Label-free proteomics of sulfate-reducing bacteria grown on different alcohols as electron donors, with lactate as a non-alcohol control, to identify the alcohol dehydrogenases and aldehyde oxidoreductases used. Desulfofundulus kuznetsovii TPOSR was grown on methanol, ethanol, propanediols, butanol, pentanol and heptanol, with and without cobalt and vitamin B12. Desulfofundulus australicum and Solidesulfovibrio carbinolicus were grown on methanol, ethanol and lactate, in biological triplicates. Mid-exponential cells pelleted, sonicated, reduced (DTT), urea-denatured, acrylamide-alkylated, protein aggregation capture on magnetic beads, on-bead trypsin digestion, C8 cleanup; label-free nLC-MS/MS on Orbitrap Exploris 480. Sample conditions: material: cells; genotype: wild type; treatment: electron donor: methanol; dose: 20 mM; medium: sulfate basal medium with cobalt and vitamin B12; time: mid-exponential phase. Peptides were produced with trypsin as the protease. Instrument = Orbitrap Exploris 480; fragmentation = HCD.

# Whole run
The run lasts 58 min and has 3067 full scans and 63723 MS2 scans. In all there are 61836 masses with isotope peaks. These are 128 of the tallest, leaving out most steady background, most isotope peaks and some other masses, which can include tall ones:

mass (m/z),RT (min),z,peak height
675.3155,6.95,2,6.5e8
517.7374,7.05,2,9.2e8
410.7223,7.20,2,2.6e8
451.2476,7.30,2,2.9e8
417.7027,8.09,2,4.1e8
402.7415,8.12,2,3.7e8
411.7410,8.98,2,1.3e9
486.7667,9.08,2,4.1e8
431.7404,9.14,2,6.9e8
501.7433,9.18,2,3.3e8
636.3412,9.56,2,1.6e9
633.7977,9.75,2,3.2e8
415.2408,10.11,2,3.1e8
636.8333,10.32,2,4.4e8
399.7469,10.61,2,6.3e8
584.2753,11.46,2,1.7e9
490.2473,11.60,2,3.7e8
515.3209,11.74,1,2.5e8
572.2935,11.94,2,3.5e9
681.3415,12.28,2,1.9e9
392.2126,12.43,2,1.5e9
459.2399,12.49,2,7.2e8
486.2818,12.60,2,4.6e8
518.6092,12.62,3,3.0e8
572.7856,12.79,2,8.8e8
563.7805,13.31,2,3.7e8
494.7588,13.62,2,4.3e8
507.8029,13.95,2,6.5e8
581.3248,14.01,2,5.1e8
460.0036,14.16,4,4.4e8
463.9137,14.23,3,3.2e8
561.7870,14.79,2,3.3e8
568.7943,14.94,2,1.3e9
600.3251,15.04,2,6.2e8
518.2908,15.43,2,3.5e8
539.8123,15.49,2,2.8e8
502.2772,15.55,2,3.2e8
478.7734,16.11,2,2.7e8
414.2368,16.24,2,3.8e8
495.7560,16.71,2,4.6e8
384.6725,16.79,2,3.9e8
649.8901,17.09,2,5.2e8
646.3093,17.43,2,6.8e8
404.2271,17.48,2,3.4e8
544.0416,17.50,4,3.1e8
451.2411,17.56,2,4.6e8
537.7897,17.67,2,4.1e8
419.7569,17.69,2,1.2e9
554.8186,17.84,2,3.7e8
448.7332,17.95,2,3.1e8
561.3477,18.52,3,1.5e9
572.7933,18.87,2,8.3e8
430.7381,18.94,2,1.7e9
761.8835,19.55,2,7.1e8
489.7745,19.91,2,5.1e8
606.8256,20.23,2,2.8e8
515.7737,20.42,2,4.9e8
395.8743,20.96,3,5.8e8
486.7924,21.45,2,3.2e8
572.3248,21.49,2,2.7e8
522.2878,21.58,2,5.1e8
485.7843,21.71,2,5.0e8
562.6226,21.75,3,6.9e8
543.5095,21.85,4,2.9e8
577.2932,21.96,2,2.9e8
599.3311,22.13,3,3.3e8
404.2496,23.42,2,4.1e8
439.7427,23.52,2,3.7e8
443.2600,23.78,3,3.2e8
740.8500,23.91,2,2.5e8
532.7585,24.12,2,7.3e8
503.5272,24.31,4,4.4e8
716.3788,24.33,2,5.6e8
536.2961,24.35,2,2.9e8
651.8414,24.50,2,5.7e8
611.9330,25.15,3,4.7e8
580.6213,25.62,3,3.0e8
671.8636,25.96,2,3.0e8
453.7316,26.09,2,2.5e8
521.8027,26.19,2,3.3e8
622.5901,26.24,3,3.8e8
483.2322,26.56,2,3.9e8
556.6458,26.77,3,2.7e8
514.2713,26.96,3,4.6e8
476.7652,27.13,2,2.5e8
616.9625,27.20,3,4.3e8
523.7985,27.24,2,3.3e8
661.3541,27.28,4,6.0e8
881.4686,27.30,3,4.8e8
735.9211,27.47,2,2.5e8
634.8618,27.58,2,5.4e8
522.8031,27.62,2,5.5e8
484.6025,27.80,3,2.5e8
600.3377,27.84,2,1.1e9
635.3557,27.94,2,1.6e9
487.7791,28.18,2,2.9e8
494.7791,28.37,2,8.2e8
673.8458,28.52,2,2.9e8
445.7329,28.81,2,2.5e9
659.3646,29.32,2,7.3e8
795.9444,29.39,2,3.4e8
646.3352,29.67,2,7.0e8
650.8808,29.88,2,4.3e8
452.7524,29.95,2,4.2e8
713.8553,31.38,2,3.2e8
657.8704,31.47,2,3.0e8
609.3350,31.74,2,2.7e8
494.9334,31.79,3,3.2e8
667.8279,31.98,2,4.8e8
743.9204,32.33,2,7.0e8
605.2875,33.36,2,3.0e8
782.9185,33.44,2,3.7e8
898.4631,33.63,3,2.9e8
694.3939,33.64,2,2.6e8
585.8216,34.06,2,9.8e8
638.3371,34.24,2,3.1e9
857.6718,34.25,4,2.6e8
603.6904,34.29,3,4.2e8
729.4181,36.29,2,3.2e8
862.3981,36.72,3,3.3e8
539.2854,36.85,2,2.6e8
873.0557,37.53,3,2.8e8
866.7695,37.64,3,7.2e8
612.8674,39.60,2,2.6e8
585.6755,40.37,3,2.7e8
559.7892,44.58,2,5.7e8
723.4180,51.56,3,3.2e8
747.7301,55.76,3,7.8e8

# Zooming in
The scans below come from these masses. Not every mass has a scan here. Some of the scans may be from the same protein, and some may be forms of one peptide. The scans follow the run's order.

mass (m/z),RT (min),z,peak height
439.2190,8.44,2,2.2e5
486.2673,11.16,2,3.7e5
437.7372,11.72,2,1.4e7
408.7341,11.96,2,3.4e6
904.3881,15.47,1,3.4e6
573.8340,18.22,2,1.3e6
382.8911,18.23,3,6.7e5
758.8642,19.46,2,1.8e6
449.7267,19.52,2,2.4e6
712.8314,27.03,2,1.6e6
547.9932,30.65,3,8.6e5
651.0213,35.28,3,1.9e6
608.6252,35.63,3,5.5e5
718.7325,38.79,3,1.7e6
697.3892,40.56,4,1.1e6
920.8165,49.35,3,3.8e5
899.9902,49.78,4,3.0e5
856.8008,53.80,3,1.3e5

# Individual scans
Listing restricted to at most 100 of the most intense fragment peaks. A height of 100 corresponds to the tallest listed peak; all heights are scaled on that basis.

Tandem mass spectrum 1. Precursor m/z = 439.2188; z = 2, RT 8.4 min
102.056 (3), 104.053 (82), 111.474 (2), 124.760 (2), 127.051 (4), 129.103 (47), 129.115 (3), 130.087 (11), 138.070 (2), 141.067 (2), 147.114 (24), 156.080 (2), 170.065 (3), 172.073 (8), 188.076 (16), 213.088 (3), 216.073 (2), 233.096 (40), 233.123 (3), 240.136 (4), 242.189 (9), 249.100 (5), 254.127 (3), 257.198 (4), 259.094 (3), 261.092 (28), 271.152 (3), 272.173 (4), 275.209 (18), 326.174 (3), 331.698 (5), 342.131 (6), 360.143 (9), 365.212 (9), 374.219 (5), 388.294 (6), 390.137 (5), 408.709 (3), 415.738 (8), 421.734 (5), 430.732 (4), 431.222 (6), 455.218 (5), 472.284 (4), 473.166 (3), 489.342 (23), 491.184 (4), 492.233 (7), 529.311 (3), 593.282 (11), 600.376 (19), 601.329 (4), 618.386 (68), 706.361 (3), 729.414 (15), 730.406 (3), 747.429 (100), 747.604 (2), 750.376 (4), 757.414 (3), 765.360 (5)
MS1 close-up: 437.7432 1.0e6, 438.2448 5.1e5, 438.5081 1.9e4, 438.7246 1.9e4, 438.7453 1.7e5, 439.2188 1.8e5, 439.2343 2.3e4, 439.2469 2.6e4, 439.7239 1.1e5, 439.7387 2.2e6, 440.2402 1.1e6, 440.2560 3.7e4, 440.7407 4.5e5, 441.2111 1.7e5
ID: GNLTSEEK
Conf.: 0.70
Could also be: other [0.30]
Protein: DUF1844 domain-containing protein (C3Y92_17820, A0A4P6HP08, Solidesulfovibrio carbinolicus), if the peptide is right
Identified fragments: 147.114: y1, 492.233: y4, 593.282: y5, 706.361: y6, 172.073: b2, 129.103: y1-H2O, 130.087: y1-NH3, 102.056: imm E

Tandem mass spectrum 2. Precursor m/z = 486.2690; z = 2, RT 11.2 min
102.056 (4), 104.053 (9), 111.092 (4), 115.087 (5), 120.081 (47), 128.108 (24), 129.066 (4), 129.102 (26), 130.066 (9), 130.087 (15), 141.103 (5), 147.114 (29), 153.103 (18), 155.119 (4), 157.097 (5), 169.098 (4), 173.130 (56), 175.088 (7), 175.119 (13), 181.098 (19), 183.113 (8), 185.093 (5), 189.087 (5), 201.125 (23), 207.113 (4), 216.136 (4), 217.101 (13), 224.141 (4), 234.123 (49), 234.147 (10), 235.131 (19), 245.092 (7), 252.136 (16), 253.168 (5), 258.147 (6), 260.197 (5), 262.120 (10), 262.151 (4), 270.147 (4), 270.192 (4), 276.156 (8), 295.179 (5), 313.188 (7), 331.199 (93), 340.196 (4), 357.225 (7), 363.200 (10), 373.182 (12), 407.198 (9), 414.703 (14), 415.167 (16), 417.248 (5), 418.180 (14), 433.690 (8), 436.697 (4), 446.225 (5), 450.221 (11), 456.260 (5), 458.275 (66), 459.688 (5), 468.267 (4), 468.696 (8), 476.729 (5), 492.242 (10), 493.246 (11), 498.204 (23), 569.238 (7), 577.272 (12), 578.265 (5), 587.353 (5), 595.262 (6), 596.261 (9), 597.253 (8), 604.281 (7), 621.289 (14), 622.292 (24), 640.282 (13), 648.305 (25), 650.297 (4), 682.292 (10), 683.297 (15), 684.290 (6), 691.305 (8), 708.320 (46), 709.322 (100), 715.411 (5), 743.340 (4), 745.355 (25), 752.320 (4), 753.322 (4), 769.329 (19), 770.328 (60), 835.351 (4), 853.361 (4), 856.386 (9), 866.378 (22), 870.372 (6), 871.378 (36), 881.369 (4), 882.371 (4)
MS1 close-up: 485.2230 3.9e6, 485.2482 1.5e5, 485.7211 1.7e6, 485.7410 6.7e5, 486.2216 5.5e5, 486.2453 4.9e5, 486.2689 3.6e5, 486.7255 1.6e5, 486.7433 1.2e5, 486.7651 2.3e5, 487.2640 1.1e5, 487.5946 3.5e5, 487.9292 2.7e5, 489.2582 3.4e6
ID: no peptide assigned

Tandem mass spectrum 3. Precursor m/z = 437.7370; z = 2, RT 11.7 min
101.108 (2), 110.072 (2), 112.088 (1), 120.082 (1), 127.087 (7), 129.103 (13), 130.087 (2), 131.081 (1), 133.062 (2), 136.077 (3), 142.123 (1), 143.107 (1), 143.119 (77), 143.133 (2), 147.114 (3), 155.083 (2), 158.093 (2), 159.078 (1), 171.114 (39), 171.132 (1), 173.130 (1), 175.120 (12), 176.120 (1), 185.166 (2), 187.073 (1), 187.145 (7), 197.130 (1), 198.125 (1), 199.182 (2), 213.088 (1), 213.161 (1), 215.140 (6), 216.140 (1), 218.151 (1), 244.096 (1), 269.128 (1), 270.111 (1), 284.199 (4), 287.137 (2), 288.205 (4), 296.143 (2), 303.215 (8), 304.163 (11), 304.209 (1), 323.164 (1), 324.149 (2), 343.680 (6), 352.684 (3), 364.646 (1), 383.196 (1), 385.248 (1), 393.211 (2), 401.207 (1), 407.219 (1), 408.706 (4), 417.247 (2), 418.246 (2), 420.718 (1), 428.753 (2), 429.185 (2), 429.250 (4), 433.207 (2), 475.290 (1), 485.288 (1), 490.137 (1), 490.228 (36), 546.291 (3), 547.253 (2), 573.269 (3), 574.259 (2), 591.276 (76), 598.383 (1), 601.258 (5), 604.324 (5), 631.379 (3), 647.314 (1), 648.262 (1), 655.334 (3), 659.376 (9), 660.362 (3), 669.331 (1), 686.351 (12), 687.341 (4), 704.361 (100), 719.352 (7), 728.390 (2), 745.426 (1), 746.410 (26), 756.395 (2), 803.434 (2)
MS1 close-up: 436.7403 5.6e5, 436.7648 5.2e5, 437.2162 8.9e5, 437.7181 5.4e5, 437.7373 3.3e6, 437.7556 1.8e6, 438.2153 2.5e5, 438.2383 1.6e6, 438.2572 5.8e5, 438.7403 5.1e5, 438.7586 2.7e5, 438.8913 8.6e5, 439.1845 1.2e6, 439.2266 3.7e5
ID: AVLTGEER
Conf.: 0.99
Protein: Cell division protein FtsA (ftsA, A0A4P6HZ80, Solidesulfovibrio carbinolicus)
Identified fragments: 175.120: y1, 304.163: y2, 433.207: y3, 490.228: y4, 591.276: y5, 296.143: y5 2+, 704.361: y6, 352.684: y6 2+, 803.434: y7, 171.114: b2, 284.199: b3, 385.248: b4, 158.093: y1-NH3, 287.137: y2-NH3, 573.269: y5-H2O, 686.351: y6-H2O, 687.341: y6-NH3, 343.680: y6-H2O 2+, 393.211: y7-H2O 2+, 143.119: a2, 131.081: TG-CO internal, 159.078: TG internal, 185.166: VL-CO internal, 187.073: GE internal, 187.145: LT-CO internal, 197.130: LT-H2O internal, 213.161: VL internal, 215.140: LT internal, 401.207: LTGE internal, 112.088: imm R-NH3
Probable second peptide in the scan: KSLEEIR [z=2] - 288.205: y2, 417.247: y3, 546.291: y4, 659.376: y5, 746.410: y6

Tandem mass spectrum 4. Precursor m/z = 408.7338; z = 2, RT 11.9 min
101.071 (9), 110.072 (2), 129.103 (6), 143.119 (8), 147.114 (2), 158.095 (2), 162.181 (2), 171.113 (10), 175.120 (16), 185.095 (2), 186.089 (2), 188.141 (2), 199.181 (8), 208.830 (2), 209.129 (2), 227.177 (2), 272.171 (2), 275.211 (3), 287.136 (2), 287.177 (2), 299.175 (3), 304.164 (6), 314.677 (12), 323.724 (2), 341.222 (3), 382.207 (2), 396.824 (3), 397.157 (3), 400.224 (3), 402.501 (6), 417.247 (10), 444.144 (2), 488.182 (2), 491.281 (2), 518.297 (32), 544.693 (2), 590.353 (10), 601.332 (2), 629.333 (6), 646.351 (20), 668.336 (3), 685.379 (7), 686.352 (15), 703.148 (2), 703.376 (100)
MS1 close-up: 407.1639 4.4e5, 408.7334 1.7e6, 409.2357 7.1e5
ID: IGQTLER
Conf.: 0.99
Protein: Iron-sulfur cluster carrier protein (C3Y92_10340, A0A4V0YQV3, Solidesulfovibrio carbinolicus)
Identified fragments: 175.120: y1, 304.164: y2, 417.247: y3, 518.297: y4, 646.351: y5, 703.376: y6, 171.113: b2, 299.175: b3, 400.224: b4, 158.095: y1-NH3, 287.136: y2-NH3, 629.333: y5-NH3, 314.677: y5-H2O 2+, 685.379: y6-H2O, 686.352: y6-NH3, 382.207: b4-H2O, 143.119: a2, 186.089: GQ internal, 101.071: imm Q

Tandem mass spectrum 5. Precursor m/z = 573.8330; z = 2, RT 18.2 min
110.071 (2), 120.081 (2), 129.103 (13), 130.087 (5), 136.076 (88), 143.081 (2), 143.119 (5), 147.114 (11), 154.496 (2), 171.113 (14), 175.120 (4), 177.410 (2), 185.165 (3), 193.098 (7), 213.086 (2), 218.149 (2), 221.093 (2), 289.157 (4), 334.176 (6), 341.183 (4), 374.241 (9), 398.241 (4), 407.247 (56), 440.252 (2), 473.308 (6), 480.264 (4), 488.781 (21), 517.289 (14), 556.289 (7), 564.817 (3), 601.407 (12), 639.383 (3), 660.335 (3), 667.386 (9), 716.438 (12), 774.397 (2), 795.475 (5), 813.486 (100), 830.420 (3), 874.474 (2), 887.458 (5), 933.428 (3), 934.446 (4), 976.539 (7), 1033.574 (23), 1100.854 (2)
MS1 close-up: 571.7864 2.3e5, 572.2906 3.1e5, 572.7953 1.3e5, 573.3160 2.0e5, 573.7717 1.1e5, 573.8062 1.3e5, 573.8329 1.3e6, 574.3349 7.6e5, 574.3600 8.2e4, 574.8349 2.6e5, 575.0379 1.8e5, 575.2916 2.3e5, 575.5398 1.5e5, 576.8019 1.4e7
ID: IGYPDKVGGLK
Conf.: 0.99
Protein: Cell division protein FtsA (ftsA, A0A4P6HZ80, Solidesulfovibrio carbinolicus)
Identified fragments: 147.114: y1, 374.241: y4, 473.308: y5, 601.407: y6, 716.438: y7, 813.486: y8, 407.247: y8 2+, 976.539: y9, 488.781: y9 2+, 1033.574: y10, 517.289: y10 2+, 171.113: b2, 334.176: b3, 887.458: b9, 129.103: y1-H2O, 130.087: y1-NH3, 795.475: y8-H2O, 398.241: y8-H2O 2+, 480.264: y9-NH3 2+, 143.119: a2, 564.817: p-H2O 2+, 193.098: GY-CO internal, 213.086: PD internal, 221.093: GY internal, 341.183: PDK internal, 440.252: PDKV internal, 136.076: imm Y

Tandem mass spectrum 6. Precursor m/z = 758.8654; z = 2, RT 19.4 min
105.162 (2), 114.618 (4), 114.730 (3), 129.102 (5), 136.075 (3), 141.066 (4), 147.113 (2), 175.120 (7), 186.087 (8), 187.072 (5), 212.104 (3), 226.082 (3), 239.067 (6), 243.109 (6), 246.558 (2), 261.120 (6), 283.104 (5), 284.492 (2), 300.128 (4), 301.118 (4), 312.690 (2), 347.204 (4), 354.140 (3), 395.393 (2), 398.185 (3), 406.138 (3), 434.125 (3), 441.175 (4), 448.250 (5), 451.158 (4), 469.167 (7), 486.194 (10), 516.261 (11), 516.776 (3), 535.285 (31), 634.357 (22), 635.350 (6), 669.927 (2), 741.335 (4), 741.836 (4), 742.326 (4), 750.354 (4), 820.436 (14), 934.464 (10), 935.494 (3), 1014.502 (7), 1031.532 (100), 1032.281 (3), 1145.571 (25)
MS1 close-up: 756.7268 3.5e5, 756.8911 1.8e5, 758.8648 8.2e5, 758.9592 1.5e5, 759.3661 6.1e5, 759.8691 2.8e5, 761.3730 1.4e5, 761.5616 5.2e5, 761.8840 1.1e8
ID: ADGQNPNWVSTTAR
Conf.: 0.99
Protein: DUF1499 domain-containing protein (C3Y92_16790, A0A4V0YR73, Solidesulfovibrio carbinolicus)
Identified fragments: 175.120: y1, 347.204: y3, 448.250: y4, 535.285: y5, 634.357: y6, 820.436: y7, 934.464: y8, 1031.532: y9, 516.261: y9 2+, 1145.571: y10, 187.072: b2, 486.194: b5, 1014.502: y9-NH3, 226.082: b3-H2O, 354.140: b4-H2O, 469.167: b5-NH3, 750.354: p-NH3 2+, 186.087: GQ internal, 212.104: NP internal, 243.109: QN internal, 398.185: PNW internal

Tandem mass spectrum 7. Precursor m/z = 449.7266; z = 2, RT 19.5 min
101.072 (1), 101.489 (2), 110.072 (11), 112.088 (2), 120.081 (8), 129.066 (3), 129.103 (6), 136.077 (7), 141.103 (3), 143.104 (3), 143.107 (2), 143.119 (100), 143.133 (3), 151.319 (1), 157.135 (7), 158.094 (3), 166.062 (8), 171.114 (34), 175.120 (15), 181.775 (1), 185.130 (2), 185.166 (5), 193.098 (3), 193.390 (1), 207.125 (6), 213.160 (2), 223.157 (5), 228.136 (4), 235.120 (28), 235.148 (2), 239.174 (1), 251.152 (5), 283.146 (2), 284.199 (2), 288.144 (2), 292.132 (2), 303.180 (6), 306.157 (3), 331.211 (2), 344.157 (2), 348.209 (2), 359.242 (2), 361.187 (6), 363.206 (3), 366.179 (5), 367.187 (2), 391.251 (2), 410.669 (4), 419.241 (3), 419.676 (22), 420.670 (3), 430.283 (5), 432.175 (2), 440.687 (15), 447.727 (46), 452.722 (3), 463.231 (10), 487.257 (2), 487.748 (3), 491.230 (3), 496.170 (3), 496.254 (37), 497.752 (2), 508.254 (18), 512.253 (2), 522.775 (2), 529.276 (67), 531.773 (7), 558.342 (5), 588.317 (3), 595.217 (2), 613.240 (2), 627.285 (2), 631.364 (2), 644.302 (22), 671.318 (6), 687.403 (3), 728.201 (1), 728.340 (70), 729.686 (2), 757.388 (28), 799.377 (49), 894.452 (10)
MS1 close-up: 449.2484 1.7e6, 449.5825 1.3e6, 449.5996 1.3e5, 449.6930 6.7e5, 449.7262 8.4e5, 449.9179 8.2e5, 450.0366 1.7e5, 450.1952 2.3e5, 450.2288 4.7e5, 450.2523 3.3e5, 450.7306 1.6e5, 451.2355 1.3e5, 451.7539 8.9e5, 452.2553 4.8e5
ID: VAGYFGER
Conf.: 0.99
Protein: SGNH hydrolase-type esterase domain-containing protein (C3Y92_18760, A0A4P6HQT6, Solidesulfovibrio carbinolicus)
Identified fragments: 175.120: y1, 361.187: y3, 508.254: y4, 671.318: y5, 728.340: y6, 799.377: y7, 171.114: b2, 228.136: b3, 158.094: y1-NH3, 344.157: y3-NH3, 491.230: y4-NH3, 143.119: a2, 101.072: AG-CO internal, 129.066: AG internal, 292.132: AGY internal, 112.088: imm R-NH3, 120.081: imm F, 136.077: imm Y
Probable second peptide in the scan: AVIAPHIDPEAGR [z=3] - 284.199: b3, 303.180: y3, 529.276: y5, 644.302: y6, 757.388: y7, 894.452: y8

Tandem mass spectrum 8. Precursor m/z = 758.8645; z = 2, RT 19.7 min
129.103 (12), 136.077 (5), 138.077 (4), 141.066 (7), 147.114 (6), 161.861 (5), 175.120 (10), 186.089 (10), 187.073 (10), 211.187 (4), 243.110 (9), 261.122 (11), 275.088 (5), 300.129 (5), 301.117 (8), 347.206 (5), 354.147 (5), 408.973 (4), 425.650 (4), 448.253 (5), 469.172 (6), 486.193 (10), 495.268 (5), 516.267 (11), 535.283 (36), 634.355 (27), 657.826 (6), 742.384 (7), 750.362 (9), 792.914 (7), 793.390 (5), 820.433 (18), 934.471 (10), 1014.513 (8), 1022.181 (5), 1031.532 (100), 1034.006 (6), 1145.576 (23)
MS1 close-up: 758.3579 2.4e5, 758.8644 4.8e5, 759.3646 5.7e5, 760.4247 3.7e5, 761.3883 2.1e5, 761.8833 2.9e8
Same precursor as scan 6 and at about the same time. The peaks in common include that scan's y4, y5, y6, y7, y8, y9, y9 2+ and y10.
ID: ADGQNPNWVSTTAR
Conf.: 0.99
Protein: DUF1499 domain-containing protein (C3Y92_16790, A0A4V0YR73, Solidesulfovibrio carbinolicus)
Identified fragments: 175.120: y1, 347.206: y3, 448.253: y4, 535.283: y5, 634.355: y6, 820.433: y7, 934.471: y8, 1031.532: y9, 516.267: y9 2+, 1145.576: y10, 187.073: b2, 486.193: b5, 1014.513: y9-NH3, 354.147: b4-H2O, 469.172: b5-NH3, 186.089: GQ internal, 243.110: QN internal, 300.129: GQN internal, 301.117: DGQ internal

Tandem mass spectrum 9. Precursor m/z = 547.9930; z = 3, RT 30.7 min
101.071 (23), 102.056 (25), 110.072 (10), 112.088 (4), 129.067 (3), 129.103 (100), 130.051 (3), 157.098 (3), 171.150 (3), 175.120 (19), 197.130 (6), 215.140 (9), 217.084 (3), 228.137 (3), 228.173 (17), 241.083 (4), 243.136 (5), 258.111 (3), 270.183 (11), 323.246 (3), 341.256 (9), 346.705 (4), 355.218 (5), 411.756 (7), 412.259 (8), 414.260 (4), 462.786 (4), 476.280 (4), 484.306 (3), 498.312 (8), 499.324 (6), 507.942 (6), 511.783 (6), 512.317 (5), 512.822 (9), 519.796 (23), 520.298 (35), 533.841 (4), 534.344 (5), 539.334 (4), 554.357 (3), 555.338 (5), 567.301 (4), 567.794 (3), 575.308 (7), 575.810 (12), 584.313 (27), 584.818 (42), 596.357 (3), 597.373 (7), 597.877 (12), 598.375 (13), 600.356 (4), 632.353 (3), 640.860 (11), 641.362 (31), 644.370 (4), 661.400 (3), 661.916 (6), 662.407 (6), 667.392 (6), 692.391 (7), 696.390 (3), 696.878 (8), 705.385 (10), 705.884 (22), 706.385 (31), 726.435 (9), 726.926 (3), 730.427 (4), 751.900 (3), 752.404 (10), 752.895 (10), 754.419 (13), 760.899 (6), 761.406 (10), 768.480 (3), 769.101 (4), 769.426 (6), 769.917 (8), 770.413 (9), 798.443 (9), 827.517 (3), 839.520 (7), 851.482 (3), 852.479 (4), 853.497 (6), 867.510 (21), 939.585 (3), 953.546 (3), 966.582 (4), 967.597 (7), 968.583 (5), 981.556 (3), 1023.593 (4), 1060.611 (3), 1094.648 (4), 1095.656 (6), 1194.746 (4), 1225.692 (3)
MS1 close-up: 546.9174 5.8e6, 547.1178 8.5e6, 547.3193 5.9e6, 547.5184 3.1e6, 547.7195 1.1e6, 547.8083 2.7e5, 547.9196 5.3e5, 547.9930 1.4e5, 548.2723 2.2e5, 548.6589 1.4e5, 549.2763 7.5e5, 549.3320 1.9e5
ID: unknown

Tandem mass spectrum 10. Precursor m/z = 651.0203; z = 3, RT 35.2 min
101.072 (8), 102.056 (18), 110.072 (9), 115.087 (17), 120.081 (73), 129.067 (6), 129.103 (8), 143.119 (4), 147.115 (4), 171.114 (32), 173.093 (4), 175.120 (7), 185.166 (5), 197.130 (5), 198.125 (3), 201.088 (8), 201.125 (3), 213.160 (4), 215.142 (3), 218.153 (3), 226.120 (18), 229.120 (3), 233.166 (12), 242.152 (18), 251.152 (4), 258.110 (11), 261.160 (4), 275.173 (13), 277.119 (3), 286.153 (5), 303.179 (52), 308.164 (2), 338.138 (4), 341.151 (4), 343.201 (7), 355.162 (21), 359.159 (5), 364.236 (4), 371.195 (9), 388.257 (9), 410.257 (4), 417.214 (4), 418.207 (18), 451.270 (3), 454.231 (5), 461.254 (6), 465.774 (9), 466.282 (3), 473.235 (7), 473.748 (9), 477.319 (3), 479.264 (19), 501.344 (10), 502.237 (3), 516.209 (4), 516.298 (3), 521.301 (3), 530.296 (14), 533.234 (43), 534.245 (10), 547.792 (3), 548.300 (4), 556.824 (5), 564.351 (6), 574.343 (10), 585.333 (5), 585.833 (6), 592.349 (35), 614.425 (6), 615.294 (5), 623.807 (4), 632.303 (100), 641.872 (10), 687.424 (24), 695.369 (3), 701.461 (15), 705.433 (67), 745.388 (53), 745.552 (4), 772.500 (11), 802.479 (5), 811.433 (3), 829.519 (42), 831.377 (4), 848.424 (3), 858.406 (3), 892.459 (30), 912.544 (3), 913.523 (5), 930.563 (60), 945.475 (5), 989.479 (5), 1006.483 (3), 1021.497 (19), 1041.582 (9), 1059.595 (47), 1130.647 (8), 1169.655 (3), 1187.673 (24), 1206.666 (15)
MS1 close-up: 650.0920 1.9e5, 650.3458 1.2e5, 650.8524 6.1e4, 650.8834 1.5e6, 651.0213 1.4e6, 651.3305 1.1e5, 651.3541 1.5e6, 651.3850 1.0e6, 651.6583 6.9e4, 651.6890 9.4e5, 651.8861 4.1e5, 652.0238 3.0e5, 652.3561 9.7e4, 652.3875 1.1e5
ID: EVIHILPQEFIVDDQR
Conf.: 0.99
Protein: Cell division protein FtsA (ftsA, A0A4P6HZ80, Solidesulfovibrio carbinolicus)
Identified fragments: 175.120: y1, 303.179: y2, 418.207: y3, 533.234: y4, 632.303: y5, 745.388: y6, 892.459: y7, 1021.497: y8, 623.807: y10 2+, 229.120: b2, 479.264: b4, 592.349: b5, 705.433: b6, 802.479: b7, 465.774: b8 2+, 1059.595: b9, 530.296: b9 2+, 1206.666: b10, 286.153: y2-NH3, 516.209: y4-NH3, 615.294: y10-NH3 2+, 461.254: b4-H2O, 574.343: b5-H2O, 687.424: b6-H2O, 912.544: b8-H2O, 913.523: b8-NH3, 1041.582: b9-H2O, 102.056: a1, 201.125: a2, 451.270: a4, 564.351: a5, 185.166: VI-CO internal, 198.125: PQ-CO internal, 213.160: VI internal, 226.120: PQ internal, 233.166: FI-CO internal, 251.152: IH internal, 258.110: QE internal, 261.160: FI internal, 277.119: EF internal, 355.162: PQE internal, 364.236: IHI internal, 477.319: IHIL internal, 101.072: imm Q, 110.072: imm H, 120.081: imm F
Probable second peptide in the scan: IGAETGASILLGAK [z=2] - 147.115: y1, 171.114: b2, 218.153: y2, 242.152: b3, 275.173: y3, 371.195: b4, 388.257: y4, 501.344: y5, 614.425: y6, 701.461: y7, 772.500: y8, 829.519: y9, 930.563: y10, 1130.647: y12, 1187.673: y13

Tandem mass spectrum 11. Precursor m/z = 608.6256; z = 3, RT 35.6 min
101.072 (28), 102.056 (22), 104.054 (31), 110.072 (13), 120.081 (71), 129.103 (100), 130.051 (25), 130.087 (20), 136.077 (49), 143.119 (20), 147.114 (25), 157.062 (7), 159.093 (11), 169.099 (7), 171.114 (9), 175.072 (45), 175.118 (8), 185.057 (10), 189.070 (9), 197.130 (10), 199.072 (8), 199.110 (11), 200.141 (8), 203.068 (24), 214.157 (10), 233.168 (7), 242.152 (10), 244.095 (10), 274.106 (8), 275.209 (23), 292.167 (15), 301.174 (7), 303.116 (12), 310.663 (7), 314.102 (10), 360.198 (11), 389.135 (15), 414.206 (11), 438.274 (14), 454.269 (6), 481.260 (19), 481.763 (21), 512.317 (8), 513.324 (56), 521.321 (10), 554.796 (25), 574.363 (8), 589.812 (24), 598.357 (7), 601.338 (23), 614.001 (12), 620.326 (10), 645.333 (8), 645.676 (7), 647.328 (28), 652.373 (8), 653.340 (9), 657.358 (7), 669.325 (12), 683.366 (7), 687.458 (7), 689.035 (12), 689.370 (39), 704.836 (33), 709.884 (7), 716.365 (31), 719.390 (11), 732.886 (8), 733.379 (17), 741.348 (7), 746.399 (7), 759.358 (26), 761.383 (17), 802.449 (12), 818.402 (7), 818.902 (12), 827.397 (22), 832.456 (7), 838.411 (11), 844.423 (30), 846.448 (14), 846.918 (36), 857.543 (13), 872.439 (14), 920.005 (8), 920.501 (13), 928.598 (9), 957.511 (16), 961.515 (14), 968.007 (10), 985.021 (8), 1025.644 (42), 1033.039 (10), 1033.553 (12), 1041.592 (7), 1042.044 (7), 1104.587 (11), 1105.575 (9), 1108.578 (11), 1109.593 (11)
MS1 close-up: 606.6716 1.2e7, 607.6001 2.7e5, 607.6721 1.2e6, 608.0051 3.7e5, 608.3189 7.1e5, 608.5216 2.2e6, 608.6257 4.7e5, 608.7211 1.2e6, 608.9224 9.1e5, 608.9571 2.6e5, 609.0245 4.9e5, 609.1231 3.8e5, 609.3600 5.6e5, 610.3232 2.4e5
ID: MGNLDDASAGFWDRLR
Conf.: 0.90
Protein: SGNH hydrolase-type esterase domain-containing protein (C3Y92_18760, A0A4P6HQT6, Solidesulfovibrio carbinolicus)
Identified fragments: 175.118: y1, 589.812: y10 2+, 647.328: y11 2+, 704.836: y12 2+, 761.383: y13 2+, 818.402: y14 2+, 846.918: y15 2+, 189.070: b2, 303.116: b3, 838.411: y15-NH3 2+, 104.054: imm M, 120.081: imm F, 159.093: imm W, 818.902: y14 2+ isotope

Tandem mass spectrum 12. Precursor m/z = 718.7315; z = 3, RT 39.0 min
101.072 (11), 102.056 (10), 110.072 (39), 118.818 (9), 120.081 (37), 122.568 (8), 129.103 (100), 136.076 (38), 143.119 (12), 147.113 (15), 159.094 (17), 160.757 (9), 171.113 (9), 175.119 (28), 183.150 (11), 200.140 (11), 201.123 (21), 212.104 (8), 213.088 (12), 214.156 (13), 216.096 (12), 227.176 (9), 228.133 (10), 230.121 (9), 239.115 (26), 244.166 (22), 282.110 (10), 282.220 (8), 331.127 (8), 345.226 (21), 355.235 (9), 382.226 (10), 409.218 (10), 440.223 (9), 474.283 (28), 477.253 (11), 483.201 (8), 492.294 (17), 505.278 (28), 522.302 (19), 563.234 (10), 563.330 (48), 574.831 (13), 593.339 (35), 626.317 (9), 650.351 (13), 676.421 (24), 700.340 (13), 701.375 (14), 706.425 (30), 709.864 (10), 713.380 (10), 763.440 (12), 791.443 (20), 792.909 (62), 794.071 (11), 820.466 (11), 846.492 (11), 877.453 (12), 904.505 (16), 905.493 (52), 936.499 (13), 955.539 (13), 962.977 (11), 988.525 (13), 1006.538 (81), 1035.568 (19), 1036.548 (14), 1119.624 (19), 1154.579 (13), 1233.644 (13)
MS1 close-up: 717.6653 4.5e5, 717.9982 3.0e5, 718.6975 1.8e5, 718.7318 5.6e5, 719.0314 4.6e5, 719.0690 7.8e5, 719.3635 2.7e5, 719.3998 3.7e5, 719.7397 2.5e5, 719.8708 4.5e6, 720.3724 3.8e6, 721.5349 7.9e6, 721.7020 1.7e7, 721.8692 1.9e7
ID: HTAVLALGGTNLTNDIAFGLR
Conf.: 0.99
Protein: Cell division protein FtsA (ftsA, A0A4P6HZ80, Solidesulfovibrio carbinolicus)
Identified fragments: 175.119: y1, 345.226: y3, 492.294: y4, 563.330: y5, 676.421: y6, 791.443: y7, 905.493: y8, 1006.538: y9, 1119.624: y10, 1233.644: y11, 239.115: b2, 409.218: b4, 522.302: b5, 593.339: b6, 706.425: b7, 763.440: b8, 382.226: b8 2+, 820.466: b9, 1035.568: b11, 574.831: b12 2+, 474.283: y4-H2O, 988.525: y9-H2O, 143.119: AV-CO internal, 171.113: AV internal, 200.140: NL-CO internal, 216.096: TN internal, 228.133: NL internal, 331.127: TND internal, 355.235: AVLA internal, 110.072: imm H, 120.081: imm F

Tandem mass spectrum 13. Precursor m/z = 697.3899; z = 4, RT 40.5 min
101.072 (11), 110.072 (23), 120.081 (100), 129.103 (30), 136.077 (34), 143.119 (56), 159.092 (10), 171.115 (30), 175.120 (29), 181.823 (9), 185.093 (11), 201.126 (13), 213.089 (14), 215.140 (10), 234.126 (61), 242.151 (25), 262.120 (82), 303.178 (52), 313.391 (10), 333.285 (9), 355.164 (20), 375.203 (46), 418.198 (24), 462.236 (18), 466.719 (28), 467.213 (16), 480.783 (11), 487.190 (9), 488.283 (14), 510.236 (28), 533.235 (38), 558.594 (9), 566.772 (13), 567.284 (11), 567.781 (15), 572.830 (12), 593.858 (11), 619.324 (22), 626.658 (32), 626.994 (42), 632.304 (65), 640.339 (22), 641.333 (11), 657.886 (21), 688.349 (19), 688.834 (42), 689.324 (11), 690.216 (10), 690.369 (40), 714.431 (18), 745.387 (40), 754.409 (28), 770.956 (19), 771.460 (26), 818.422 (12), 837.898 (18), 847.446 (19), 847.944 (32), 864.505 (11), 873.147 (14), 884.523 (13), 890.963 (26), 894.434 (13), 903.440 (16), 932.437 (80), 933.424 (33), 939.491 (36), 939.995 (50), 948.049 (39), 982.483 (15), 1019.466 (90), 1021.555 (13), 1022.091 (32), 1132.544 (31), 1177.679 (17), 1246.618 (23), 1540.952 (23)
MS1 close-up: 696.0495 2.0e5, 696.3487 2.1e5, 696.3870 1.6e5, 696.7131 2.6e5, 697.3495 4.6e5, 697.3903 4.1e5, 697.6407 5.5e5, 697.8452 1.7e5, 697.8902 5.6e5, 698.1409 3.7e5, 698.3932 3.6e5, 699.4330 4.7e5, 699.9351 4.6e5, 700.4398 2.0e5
Relative to scan 10, this peptide measures about 835.49 Da heavier. Shared peaks include that scan's y1, y2, y3, y4, y5 and y6. Shifted by that mass, divided by the ion's charge: scan 10's b6 to 1540.952 (b14 here), b9 2+ to 948.049 (b17 2+ here).
ID: AVAIPLDREVIHILPQEFIVDDQR
Conf.: 0.99
Protein: Cell division protein FtsA (ftsA, A0A4P6HZ80, Solidesulfovibrio carbinolicus)
Identified fragments: 175.120: y1, 303.178: y2, 418.198: y3, 533.235: y4, 632.304: y5, 745.387: y6, 1246.618: y10, 171.115: b2, 242.151: b3, 1177.679: b11, 657.886: b12 2+, 714.431: b13 2+, 1540.952: b14, 770.956: b14 2+, 948.049: b17 2+, 1132.544: y9-NH3, 566.772: y9-NH3 2+, 143.119: a2, 355.164: PQE internal, 101.072: imm Q, 110.072: imm H, 120.081: imm F, 771.460: b14 2+ isotope

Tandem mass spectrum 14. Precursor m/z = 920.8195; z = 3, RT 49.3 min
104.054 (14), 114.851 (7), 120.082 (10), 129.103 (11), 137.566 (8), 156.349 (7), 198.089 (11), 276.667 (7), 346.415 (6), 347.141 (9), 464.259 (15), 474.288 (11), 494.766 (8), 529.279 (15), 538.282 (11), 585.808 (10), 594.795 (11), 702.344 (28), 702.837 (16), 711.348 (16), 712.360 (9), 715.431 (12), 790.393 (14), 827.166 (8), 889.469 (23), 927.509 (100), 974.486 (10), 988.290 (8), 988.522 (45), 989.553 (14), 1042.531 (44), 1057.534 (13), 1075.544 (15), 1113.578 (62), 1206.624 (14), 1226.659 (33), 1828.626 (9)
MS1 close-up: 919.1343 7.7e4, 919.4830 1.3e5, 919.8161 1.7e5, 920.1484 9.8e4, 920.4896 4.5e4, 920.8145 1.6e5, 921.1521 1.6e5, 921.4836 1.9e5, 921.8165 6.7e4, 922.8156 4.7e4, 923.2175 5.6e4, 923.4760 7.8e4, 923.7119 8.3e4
ID: RFGDNLSVVSMQSLLADPDAAVLWR
Conf.: 0.90
Protein: Iron-sulfur cluster carrier protein (C3Y92_10340, A0A4V0YQV3, Solidesulfovibrio carbinolicus)
Identified fragments: 474.288: y3, 715.431: y6, 927.509: y8, 464.259: y8 2+, 1042.531: y9, 1113.578: y10, 1226.659: y11, 790.393: b7, 889.469: b8, 988.522: b9, 494.766: b9 2+, 1075.544: b10, 538.282: b10 2+, 1206.624: b11, 711.348: b13 2+, 1057.534: b10-H2O, 529.279: b10-H2O 2+, 594.795: b11-H2O 2+, 702.344: b13-H2O 2+, 702.837: b13-NH3 2+, 347.141: SMQ internal, 104.054: imm M, 120.082: imm F

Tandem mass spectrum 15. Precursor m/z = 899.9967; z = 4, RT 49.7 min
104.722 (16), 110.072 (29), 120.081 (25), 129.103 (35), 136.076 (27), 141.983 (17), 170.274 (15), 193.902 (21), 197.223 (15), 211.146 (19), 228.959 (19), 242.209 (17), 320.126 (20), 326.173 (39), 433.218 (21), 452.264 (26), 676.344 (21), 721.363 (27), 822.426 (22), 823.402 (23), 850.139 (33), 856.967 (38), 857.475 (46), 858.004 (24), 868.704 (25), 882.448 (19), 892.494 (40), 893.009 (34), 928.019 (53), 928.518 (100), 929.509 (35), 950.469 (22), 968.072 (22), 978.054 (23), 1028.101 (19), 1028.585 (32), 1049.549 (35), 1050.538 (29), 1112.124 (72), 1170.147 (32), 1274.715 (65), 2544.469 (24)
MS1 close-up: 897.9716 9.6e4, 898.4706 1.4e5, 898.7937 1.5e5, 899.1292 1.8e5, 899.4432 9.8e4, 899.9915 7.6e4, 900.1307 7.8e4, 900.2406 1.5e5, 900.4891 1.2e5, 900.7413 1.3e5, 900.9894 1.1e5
ID: DFGLEFLGAVPLDPATVAAGDLGRPVALLPGDHPAK
Conf.: 0.90
Protein: Iron-sulfur cluster carrier protein (C3Y92_10340, A0A4V0YQV3, Solidesulfovibrio carbinolicus)
Identified fragments: 452.264: y4, 721.363: y7, 892.494: y18 2+, 928.019: y19 2+, 1112.124: y23 2+, 1274.715: y26 2+, 850.139: y26 3+, 320.126: b3, 950.469: b9, 129.103: y1-H2O, 211.146: PL internal, 326.173: PLD internal, 110.072: imm H, 120.081: imm F, 928.518: y19 2+ isotope

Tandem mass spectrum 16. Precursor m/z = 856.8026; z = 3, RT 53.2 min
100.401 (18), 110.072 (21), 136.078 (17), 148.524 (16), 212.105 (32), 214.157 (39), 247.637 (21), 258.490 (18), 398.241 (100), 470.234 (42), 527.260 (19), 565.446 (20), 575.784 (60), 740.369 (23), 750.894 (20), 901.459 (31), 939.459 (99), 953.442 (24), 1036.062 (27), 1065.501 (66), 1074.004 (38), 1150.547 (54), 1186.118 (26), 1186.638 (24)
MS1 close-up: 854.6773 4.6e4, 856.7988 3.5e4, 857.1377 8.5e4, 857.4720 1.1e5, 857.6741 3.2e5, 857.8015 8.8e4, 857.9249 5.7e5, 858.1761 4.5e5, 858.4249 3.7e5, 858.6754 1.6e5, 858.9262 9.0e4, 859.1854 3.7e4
ID: not identified

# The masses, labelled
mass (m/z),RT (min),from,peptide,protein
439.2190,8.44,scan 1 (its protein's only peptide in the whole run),GNLTSEEK (uncertain),"DUF1844 domain-containing protein (A0A4P6HP08), if the peptide is right (rests on one peptide)"
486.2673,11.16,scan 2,unlabelled,-
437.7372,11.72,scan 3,AVLTGEER,ftsA
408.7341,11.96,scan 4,IGQTLER,Iron-sulfur cluster carrier protein (A0A4V0YQV3)
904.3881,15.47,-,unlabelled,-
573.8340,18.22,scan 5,IGYPDKVGGLK,ftsA
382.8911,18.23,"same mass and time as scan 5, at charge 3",IGYPDKVGGLK,ftsA
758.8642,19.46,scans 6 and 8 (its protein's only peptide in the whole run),ADGQNPNWVSTTAR,DUF1499 domain-containing protein (A0A4V0YR73) (rests on one peptide)
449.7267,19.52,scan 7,VAGYFGER,SGNH hydrolase-type esterase domain-containing protein (A0A4P6HQT6)
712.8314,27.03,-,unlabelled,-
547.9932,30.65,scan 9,unlabelled,-
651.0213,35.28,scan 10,EVIHILPQEFIVDDQR,ftsA
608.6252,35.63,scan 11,MGNLDDASAGFWDRLR,SGNH hydrolase-type esterase domain-containing protein (A0A4P6HQT6)
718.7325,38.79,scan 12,HTAVLALGGTNLTNDIAFGLR,ftsA
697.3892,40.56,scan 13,AVAIPLDREVIHILPQEFIVDDQR,ftsA
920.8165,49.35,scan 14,RFGDNLSVVSMQSLLADPDAAVLWR,Iron-sulfur cluster carrier protein (A0A4V0YQV3)
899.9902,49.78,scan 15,DFGLEFLGAVPLDPATVAAGDLGRPVALLPGDHPAK,Iron-sulfur cluster carrier protein (A0A4V0YQV3)
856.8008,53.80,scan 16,unlabelled,-

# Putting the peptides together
- Scans 3, 5, 10, 12 and 13: 5 peptides of Cell division protein FtsA (ftsA, A0A4P6HZ80, Solidesulfovibrio carbinolicus). These scans cover residues 114-137, 191-198, 224-244 and 347-357 of its 408 residues.
- Scans 4, 14 and 15: 3 peptides of Iron-sulfur cluster carrier protein (C3Y92_10340, A0A4V0YQV3, Solidesulfovibrio carbinolicus). These scans cover residues 30-36, 104-128 and 236-271 of its 297 residues.
- Scans 7 and 11: 2 peptides of SGNH hydrolase-type esterase domain-containing protein (C3Y92_18760, A0A4P6HQT6, Solidesulfovibrio carbinolicus). These scans cover residues 215-230 and 281-288 of its 338 residues.